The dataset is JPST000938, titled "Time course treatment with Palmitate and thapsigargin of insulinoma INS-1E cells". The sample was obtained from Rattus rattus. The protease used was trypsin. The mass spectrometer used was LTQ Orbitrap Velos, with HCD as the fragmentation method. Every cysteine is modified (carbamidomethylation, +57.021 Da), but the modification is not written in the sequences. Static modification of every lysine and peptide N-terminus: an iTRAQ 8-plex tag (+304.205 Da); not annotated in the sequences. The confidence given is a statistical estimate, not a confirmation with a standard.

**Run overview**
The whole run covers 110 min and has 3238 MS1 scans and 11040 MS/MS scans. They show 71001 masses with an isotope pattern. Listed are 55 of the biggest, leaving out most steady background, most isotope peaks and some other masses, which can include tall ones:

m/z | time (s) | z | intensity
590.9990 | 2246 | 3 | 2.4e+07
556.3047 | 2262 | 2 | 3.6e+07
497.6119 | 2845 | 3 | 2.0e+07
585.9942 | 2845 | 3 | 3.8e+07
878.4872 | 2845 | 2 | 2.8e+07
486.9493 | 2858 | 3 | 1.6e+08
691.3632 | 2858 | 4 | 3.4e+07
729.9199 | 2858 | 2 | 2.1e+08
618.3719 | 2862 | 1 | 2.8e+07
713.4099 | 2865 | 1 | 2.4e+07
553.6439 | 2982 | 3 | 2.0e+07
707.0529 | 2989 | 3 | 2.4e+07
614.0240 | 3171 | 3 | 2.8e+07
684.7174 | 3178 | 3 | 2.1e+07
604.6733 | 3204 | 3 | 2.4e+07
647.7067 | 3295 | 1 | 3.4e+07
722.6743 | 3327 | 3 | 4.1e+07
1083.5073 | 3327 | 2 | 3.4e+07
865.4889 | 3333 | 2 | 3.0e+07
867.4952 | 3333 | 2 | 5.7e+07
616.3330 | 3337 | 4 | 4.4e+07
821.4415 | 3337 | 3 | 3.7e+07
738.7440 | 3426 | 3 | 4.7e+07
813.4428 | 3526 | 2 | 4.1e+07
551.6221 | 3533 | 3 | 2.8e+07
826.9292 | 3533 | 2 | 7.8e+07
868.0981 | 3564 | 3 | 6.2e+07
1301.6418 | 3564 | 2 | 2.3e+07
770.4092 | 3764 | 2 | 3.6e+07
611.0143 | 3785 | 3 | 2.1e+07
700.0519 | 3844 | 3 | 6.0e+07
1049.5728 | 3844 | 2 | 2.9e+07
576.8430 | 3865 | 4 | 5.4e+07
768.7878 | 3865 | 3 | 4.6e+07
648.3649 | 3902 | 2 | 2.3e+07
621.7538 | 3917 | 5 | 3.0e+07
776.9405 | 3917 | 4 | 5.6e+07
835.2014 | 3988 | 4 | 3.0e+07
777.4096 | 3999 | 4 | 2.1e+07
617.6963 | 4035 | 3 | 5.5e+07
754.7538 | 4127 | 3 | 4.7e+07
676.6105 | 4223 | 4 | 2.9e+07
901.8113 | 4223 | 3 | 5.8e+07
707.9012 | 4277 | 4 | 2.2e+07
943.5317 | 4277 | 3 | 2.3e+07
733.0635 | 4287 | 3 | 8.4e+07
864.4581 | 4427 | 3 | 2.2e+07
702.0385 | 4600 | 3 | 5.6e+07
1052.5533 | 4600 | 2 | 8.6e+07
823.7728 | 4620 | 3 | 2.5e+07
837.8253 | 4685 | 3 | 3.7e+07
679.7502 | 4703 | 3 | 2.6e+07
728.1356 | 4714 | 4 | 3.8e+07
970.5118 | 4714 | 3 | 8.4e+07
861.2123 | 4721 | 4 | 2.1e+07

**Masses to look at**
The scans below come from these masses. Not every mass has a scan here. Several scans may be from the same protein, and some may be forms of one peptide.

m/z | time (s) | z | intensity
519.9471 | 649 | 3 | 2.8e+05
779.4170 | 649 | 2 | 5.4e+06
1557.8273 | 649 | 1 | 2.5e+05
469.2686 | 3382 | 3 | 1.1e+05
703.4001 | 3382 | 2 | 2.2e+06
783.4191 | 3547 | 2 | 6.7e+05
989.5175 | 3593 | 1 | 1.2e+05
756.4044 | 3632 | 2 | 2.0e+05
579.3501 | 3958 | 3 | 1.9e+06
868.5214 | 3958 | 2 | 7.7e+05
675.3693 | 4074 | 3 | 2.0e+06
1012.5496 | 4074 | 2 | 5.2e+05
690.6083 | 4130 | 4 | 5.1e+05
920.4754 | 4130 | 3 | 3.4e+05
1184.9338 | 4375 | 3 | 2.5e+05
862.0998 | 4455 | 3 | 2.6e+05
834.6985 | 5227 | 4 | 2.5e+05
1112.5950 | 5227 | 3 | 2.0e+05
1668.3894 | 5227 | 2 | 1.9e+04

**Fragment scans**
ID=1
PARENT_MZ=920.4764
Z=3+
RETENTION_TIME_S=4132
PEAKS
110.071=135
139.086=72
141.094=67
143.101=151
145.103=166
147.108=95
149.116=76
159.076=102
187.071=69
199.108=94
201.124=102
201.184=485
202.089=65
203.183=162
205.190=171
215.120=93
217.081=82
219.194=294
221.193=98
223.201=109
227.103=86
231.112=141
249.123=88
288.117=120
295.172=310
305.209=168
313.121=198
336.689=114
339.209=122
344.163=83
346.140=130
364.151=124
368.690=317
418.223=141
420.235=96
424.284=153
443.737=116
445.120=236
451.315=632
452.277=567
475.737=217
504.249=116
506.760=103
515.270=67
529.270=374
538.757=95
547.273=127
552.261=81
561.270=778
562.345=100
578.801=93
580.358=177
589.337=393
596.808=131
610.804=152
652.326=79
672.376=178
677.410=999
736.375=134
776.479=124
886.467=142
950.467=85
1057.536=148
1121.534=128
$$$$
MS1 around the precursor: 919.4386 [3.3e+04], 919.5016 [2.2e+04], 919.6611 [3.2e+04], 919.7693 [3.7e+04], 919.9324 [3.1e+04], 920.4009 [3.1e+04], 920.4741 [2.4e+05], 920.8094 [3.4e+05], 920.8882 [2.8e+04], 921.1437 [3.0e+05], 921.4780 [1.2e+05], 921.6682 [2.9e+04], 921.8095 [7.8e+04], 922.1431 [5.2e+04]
Matched peaks: imm(H) (110.071), internal-TG (159.076), internal-GE (187.071), internal-PE-CO (199.108), internal-VT (201.124), internal-TD (217.081), internal-PE (227.103), internal-FT-H2O (231.112), internal-FT (249.123), internal-TGE (288.117), b2^2+ (295.172), whole tag (305.209), y3^2+ (339.209), internal-FTD-H2O (346.140), internal-FTD (364.151), b3^2+ (368.690), b4^2+ (418.223), a1 (424.284), y1 (451.315), b1 (452.277), b5^2+ (475.737), b6^2+ (504.249), b7-H2O^2+ (552.261), b7^2+ (561.270), y2-H2O (562.345), y2 (580.358), b2 (589.337), b8^2+ (610.804), b9-H2O^2+ (652.326), b3-CH4SO (672.376), y3 (677.410), b3 (736.375), y4 (776.479), b5-CH4SO (886.467), b5 (950.467), b7-CH4SO (1057.536), b7 (1121.534)
Match: FHM(ox)VDGNVTGEFTDLVPEK
Confidence in the match: 0.99
Protein: Activator of 90 kDa heat shock protein ATPase homolog 1 (Ahsa1, M0R811, Rattus norvegicus)

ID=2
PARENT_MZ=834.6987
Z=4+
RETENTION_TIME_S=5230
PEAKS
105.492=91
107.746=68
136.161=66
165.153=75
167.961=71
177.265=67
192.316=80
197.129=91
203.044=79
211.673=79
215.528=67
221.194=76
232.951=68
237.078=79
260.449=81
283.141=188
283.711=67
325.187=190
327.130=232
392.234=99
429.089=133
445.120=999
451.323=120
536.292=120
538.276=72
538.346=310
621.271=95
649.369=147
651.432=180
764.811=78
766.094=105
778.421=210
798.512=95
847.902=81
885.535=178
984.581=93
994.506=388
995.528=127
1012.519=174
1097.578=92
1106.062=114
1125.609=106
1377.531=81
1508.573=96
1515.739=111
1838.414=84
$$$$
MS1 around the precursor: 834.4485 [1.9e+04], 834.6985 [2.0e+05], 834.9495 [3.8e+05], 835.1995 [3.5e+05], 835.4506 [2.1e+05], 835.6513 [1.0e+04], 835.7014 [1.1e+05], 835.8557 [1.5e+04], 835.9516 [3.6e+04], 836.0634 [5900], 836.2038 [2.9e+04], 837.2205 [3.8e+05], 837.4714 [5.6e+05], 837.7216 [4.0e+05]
Matched peaks: internal-PGQ (283.141), internal-PVQ (325.187), internal-PND (327.130), b1 (392.234), y1 (451.323), b3 (536.292), y2 (538.346), internal-PNDFF (621.271), b4 (649.369), y3 (651.432), b5 (778.421), y4 (798.512), y5 (885.535), y6 (984.581), b7-H2O (994.506), b7 (1012.519), y17-NH3^2+ (1097.578), y17^2+ (1106.062), b8 (1125.609)
Match: SGSLEFSIPGQPNDFFPVQVSFISK
Confidence in the match: 0.99
Protein: Coatomer subunit delta (Arcn1, Q66H80, Rattus norvegicus)

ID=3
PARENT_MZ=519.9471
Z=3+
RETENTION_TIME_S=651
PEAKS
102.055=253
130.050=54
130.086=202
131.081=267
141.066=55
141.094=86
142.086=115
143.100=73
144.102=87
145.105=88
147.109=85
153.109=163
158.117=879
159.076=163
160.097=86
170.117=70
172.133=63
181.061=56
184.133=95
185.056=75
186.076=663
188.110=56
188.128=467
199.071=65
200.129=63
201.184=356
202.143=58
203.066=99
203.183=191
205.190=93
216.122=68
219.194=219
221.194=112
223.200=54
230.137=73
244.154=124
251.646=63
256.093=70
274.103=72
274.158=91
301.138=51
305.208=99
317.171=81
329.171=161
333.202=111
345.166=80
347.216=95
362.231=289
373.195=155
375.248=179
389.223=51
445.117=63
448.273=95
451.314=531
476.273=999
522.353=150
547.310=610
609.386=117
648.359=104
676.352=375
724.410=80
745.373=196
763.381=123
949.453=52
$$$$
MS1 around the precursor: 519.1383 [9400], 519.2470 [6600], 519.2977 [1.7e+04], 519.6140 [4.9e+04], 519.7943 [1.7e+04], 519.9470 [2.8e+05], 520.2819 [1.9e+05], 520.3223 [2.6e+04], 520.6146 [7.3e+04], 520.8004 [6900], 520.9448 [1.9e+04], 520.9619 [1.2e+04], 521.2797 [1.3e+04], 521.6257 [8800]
Matched peaks: imm(E) (102.055), internal-SAD-H2O (256.093), internal-SAD (274.103), whole tag (305.208), b1 (362.231), y5-H2O^2+ (389.223), a2 (448.273), y1 (451.314), b2 (476.273), y2 (522.353), b3 (547.310), y3 (609.386), a4 (648.359), b4 (676.352), y4 (724.410), b5-H2O (745.373), b5 (763.381), b7 (949.453)
Match: GNAESADSAK
Confidence in the match: 0.99
Protein: SR-related and CTD-associated factor 4 (Scaf4, Q63627, Rattus norvegicus)

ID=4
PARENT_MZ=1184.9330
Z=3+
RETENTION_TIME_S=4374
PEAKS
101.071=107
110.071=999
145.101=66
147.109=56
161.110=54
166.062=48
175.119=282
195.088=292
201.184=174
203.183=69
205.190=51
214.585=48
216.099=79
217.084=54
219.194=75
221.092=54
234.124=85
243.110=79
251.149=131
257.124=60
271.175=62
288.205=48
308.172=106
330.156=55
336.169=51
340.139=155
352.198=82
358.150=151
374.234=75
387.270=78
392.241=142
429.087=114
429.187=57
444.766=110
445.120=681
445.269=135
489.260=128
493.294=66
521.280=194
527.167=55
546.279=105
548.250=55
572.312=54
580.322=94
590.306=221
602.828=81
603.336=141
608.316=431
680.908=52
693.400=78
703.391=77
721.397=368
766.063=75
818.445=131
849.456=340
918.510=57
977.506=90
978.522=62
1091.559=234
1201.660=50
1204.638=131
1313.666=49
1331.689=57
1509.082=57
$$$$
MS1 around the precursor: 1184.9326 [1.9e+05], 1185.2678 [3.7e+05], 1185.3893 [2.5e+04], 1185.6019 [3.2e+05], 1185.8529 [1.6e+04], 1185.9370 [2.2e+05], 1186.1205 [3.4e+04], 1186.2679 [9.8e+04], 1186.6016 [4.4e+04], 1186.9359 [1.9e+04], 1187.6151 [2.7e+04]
Matched peaks: imm(Q) (101.071), imm(H) (110.071), y1 (175.119), internal-HG (195.088), internal-SQ (216.099), internal-ES (217.084), internal-GY (221.092), internal-QN (243.110), internal-LH (251.149), internal-QQ (257.124), y2-NH3 (271.175), y2 (288.205), internal-LHG (308.172), internal-HGY (358.150), y3 (387.270), b1 (392.241), internal-HGYA (429.187), a2 (493.294), b2 (521.280), a3 (580.322), b3-H2O (590.306), y5 (603.336), b3 (608.316), a4 (693.400), b4-H2O (703.391), b4 (721.397), y7 (818.445), b5 (849.456), b6 (977.506), b6 isotope (978.522), b7 (1091.559), y11 (1201.660), b8 (1204.638), y12-NH3 (1313.666)
Match: SESLQQNLLHGYAFSQDENGIVSQSEVIR
Confidence in the match: 0.99
Protein: Phospholipid-transporting ATPase (Atp8a1, A6JDA0, Rattus norvegicus)

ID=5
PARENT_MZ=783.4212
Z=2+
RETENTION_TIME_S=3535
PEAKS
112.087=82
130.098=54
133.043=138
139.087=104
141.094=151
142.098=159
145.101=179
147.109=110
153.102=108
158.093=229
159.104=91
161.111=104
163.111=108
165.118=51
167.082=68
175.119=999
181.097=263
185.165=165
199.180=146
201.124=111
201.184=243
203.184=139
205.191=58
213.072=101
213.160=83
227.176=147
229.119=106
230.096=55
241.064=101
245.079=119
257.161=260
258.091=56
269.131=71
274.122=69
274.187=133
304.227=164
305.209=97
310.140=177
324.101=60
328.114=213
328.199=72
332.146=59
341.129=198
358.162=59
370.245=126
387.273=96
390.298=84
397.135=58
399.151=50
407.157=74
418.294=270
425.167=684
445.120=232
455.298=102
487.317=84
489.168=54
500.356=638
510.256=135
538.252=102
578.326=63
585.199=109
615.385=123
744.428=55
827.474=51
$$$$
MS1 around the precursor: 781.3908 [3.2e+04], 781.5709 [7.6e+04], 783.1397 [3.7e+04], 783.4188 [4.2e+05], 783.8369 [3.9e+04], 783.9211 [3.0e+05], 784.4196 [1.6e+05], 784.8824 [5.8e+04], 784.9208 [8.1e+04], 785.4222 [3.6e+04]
Matched peaks: imm(R-NH3) (112.087), imm(C(cam)) (133.043), y1-NH3 (158.093), y1 (175.119), y2-NH3 (257.161), y2 (274.187), whole tag (305.209), internal-EDI (358.162), y3-NH3 (370.245), y3 (387.273), a1 (390.298), b1 (418.294), internal-PM(ox)ED (489.168), y4 (500.356), b2 (578.326), y5 (615.385), y6 (744.428), y7-CH4SO (827.474)
Match: ICPM(ox)EDILVR
Confidence in the match: 0.99
Protein: Non-SMC condensin II complex, subunit G2 (Ncapg2, A0ABK0LVF6, Rattus norvegicus)

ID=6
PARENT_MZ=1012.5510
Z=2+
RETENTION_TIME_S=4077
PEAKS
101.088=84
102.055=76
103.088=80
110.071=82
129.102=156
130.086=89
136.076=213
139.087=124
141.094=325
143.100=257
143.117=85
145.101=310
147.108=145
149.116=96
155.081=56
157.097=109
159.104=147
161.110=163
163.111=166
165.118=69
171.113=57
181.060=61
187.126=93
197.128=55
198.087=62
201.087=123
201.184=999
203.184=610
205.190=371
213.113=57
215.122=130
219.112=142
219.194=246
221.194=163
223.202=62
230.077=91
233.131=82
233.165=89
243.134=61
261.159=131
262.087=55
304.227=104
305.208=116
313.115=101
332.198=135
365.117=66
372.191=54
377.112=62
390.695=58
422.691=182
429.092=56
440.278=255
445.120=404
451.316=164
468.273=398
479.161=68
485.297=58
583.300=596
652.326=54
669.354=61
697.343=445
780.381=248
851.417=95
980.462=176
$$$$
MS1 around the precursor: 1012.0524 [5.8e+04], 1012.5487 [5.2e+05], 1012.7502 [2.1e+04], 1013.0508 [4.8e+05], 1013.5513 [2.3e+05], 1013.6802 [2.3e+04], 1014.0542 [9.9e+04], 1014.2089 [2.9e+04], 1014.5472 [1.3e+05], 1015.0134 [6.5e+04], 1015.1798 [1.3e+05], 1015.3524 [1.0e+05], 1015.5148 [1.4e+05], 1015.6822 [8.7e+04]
Matched peaks: imm(E) (102.055), imm(Y) (136.076), whole tag (305.208), internal-LFA (332.198), internal-DNM(ox) (377.112), a1 (440.278), y1 (451.316), b1 (468.273), b2 (583.300), a3 (669.354), b3 (697.343), b4-CH4SO (780.381), b5-CH4SO (851.417), b6-CH4SO (980.462)
Match: YDNM(ox)AELFAVVK
Confidence in the match: 0.90
Protein: Vacuolar protein sorting-associated protein 28 homolog (Vps28, B5DEN9, Rattus norvegicus)

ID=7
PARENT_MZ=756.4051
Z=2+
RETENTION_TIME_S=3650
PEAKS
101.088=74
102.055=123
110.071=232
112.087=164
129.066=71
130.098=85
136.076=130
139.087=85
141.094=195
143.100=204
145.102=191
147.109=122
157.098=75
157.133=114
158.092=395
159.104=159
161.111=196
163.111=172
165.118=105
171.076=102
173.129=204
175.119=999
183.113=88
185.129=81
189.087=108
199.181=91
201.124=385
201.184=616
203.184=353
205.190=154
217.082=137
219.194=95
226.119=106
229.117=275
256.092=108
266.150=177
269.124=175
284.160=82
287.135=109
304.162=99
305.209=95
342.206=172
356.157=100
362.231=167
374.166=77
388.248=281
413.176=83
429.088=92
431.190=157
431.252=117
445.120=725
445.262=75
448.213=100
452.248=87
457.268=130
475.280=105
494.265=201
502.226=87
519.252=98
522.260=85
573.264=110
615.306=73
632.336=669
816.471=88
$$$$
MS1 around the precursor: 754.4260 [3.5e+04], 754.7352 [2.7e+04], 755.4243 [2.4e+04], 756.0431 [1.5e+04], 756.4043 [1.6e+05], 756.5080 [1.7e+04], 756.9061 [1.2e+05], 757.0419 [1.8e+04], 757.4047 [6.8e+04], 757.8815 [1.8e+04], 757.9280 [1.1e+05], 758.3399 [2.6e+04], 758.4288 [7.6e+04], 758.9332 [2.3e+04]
Matched peaks: imm(E) (102.055), imm(R-NH3) (112.087), y1-NH3 (158.092), y1 (175.119), y2-NH3 (287.135), y2 (304.162), whole tag (305.209), internal-LID (342.206), y3-NH3 (374.166), y4-NH3 (431.190), y4 (448.213), b1 (452.248), b2-CH4SO (475.280), y5-NH3 (502.226), y5 (519.252), y6-NH3 (615.306), y6 (632.336), b5-CH4SO (816.471)
Match: M(ox)SLIDLAGSER
Confidence in the match: 0.99
Protein: Kinesin-like protein KIF18B (Kif18b, Q4KLL9, Rattus norvegicus)

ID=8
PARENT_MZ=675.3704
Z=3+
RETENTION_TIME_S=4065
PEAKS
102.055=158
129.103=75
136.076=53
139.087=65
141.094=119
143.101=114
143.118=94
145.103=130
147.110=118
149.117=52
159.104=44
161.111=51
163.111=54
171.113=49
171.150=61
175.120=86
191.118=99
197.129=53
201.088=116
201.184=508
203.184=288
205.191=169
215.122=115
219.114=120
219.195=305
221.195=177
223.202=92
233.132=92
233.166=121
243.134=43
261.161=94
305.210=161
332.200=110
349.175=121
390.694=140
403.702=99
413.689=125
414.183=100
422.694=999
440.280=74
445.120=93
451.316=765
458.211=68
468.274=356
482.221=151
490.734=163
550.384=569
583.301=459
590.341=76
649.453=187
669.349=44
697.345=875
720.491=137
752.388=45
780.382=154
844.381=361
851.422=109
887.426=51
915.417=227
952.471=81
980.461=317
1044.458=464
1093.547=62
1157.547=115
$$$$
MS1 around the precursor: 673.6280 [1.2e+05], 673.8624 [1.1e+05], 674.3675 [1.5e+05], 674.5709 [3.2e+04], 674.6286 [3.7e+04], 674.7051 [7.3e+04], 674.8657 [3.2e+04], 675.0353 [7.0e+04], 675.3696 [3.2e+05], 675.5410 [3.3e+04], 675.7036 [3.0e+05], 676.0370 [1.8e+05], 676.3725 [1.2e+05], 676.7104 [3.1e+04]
Same neutral mass as scan 6, in a different charge state and at about the same time. The peaks in common include scan 6's b1, b2, b3 and y1.
Matched peaks: imm(E) (102.055), imm(Y) (136.076), internal-AV-CO (143.118), internal-AV (171.113), internal-FA-CO (191.118), internal-AE (201.088), internal-FA (219.114), internal-LF-CO (233.166), internal-EL (243.134), internal-LF (261.161), whole tag (305.210), internal-LFA (332.200), a1 (440.280), y1 (451.316), b1 (468.274), y2 (550.384), b2 (583.301), y3 (649.453), b3 (697.345), y4 (720.491), b4-CH4SO (780.382), b4 (844.381), b5-CH4SO (851.422), a5 (887.426), b5 (915.417), b6-CH4SO (980.461), b6 (1044.458), b7-CH4SO (1093.547), b7 (1157.547)
Match: YDNM(ox)AELFAVVK
Confidence in the match: 0.99
Protein: Vacuolar protein sorting-associated protein 28 homolog (Vps28, B5DEN9, Rattus norvegicus)

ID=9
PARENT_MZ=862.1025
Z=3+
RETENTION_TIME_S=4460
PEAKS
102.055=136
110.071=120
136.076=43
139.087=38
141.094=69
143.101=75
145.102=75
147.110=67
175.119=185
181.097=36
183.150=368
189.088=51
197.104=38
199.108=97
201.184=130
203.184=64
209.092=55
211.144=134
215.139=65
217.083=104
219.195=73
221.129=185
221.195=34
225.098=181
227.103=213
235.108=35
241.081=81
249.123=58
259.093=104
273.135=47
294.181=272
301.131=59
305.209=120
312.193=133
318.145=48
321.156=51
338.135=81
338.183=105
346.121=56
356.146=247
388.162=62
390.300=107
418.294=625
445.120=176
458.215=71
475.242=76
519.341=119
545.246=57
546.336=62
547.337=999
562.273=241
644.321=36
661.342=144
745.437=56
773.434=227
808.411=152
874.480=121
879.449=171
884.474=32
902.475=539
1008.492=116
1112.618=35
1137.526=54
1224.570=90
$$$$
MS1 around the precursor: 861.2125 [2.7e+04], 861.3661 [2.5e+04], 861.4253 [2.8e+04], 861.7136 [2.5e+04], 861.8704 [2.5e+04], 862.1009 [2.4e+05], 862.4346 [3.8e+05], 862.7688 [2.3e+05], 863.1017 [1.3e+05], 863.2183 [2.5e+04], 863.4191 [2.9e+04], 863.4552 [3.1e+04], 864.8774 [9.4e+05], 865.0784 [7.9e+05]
Matched peaks: imm(E) (102.055), imm(H) (110.071), imm(Y) (136.076), y1 (175.119), internal-PI-CO (183.150), internal-SE-CO (189.088), internal-SH-CO (197.104), internal-EP-CO (199.108), internal-EP-H2O (209.092), internal-PI (211.144), internal-IT (215.139), internal-SE (217.083), internal-TF-CO (221.129), internal-SH (225.098), internal-EP (227.103), internal-FS (235.108), internal-EE-H2O (241.081), internal-TF (249.123), internal-EE (259.093), internal-HY-CO (273.135), internal-PIT-H2O (294.181), internal-HY (301.131), whole tag (305.209), internal-PIT (312.193), y2-NH3 (321.156), internal-EPE-H2O (338.135), y2 (338.183), internal-SEE (346.121), internal-EPE (356.146), internal-SHY (388.162), a1 (390.300), b1 (418.294), y3-NH3 (458.215), y3 (475.242), a2 (519.341), y4-NH3 (545.246), b2 (547.337), y4 (562.273), y5-NH3 (644.321), y5 (661.342), a4 (745.437), b4 (773.434), y6 (808.411), a5 (874.480), y7 (879.449), b5-H2O (884.474), b5 (902.475), y8 (1008.492), b7 (1112.618), y9 (1137.526), y10 (1224.570)
Match: IEPEEPITFSEEAFVSHYR
Confidence in the match: 0.99
Protein: DENN domain containing 1A (Dennd1a, A0ABK0LPF5, Rattus norvegicus)

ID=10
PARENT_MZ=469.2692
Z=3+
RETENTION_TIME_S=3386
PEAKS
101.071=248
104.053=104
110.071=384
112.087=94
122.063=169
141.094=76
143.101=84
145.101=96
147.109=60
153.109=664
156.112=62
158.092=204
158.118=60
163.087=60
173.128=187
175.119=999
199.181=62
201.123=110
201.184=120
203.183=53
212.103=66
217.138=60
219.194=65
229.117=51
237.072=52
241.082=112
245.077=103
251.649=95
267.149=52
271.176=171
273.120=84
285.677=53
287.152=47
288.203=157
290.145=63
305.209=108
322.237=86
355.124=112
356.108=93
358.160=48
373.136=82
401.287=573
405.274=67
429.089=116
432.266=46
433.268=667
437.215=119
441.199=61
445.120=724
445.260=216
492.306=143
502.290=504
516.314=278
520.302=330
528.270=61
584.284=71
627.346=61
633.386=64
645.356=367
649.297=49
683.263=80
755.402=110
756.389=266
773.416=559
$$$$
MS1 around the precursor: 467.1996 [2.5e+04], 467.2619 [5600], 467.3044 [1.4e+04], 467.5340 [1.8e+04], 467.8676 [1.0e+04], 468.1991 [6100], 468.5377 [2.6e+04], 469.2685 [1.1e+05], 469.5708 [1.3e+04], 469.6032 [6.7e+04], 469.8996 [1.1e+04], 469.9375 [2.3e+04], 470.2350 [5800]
Matched peaks: imm(Q) (101.071), imm(R-NH3) (112.087), y1-NH3 (158.092), internal-SL-CO (173.128), y1 (175.119), internal-SL (201.123), internal-DL (229.117), internal-ED (245.077), y2-NH3 (271.176), y2 (288.203), whole tag (305.209), internal-QED-H2O (355.124), internal-EDL (358.160), internal-QED (373.136), y3 (401.287), a1 (405.274), b1 (433.268), a2 (492.306), b2-H2O (502.290), y4 (516.314), b2 (520.302), y5-H2O (627.346), b3 (633.386), y5 (645.356), y6-H2O (755.402), y6-NH3 (756.389), y6 (773.416)
Match: QSLQEDLLR
Confidence in the match: 0.99
Protein: DNA mismatch repair protein (Msh2, F7FQ51, Rattus norvegicus)

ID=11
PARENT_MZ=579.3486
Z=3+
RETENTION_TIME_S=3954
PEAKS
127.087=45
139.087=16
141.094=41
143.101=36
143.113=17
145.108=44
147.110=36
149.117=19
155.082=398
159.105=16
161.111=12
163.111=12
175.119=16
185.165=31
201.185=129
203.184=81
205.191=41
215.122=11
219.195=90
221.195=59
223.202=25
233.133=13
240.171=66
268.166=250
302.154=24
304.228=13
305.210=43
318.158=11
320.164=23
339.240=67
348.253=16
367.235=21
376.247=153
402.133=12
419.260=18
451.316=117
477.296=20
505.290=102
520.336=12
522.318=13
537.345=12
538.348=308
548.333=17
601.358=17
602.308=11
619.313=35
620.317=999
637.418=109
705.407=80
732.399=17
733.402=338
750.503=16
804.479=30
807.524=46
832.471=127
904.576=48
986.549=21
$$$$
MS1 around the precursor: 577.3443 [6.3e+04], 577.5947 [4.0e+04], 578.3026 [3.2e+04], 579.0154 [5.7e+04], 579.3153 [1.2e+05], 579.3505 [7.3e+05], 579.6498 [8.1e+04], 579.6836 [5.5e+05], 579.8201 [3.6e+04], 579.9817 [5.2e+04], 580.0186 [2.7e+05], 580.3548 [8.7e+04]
Matched peaks: internal-PG-CO (127.087), internal-PG (155.082), internal-PGL (268.166), whole tag (305.210), a1 (348.253), y4-NH3^2+ (367.235), b1 (376.247), y1 (451.316), a2 (477.296), b2 (505.290), y2-H2O (520.336), y2 (538.348), b3-H2O (602.308), b3 (620.317), y3 (637.418), a4 (705.407), b4 (733.402), y4 (750.503), a5 (804.479), y5 (807.524), b5 (832.471), y6 (904.576), b7 (986.549)
Match: AEDLVPGLVSK
Confidence in the match: 0.99
Protein: tRNA (uracil-5-)-methyltransferase homolog A (Trmt2a, A6JSH8, Rattus norvegicus)

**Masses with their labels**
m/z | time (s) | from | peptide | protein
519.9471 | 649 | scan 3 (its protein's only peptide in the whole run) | GNAESADSAK | Scaf4 (rests on one peptide)
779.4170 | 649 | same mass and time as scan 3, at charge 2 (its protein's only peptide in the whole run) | GNAESADSAK | Scaf4 (rests on one peptide)
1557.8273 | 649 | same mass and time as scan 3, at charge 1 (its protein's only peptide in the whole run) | GNAESADSAK | Scaf4 (rests on one peptide)
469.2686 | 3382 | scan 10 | QSLQEDLLR | Msh2
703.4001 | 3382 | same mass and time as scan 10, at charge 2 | QSLQEDLLR | Msh2
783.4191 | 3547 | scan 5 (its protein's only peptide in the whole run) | ICPM(ox)EDILVR | Ncapg2 (rests on one peptide)
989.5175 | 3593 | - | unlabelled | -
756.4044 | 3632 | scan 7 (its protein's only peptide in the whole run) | M(ox)SLIDLAGSER | Kif18b (rests on one peptide)
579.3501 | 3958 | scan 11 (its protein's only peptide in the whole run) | AEDLVPGLVSK | Trmt2a (rests on one peptide)
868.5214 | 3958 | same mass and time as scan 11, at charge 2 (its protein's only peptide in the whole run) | AEDLVPGLVSK | Trmt2a (rests on one peptide)
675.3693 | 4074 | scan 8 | YDNM(ox)AELFAVVK | Vps28
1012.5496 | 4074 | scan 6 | YDNM(ox)AELFAVVK | Vps28
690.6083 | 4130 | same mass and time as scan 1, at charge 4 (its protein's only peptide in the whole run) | FHM(ox)VDGNVTGEFTDLVPEK | Ahsa1 (rests on one peptide)
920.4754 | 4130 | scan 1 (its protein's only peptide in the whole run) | FHM(ox)VDGNVTGEFTDLVPEK | Ahsa1 (rests on one peptide)
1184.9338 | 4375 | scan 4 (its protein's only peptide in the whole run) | SESLQQNLLHGYAFSQDENGIVSQSEVIR | Atp8a1 (rests on one peptide)
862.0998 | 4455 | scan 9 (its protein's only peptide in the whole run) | IEPEEPITFSEEAFVSHYR | Dennd1a (rests on one peptide)
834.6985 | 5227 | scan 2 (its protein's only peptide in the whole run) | SGSLEFSIPGQPNDFFPVQVSFISK | Arcn1 (rests on one peptide)
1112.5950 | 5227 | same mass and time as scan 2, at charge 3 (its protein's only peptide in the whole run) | SGSLEFSIPGQPNDFFPVQVSFISK | Arcn1 (rests on one peptide)
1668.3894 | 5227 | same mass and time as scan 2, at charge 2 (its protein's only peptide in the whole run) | SGSLEFSIPGQPNDFFPVQVSFISK | Arcn1 (rests on one peptide)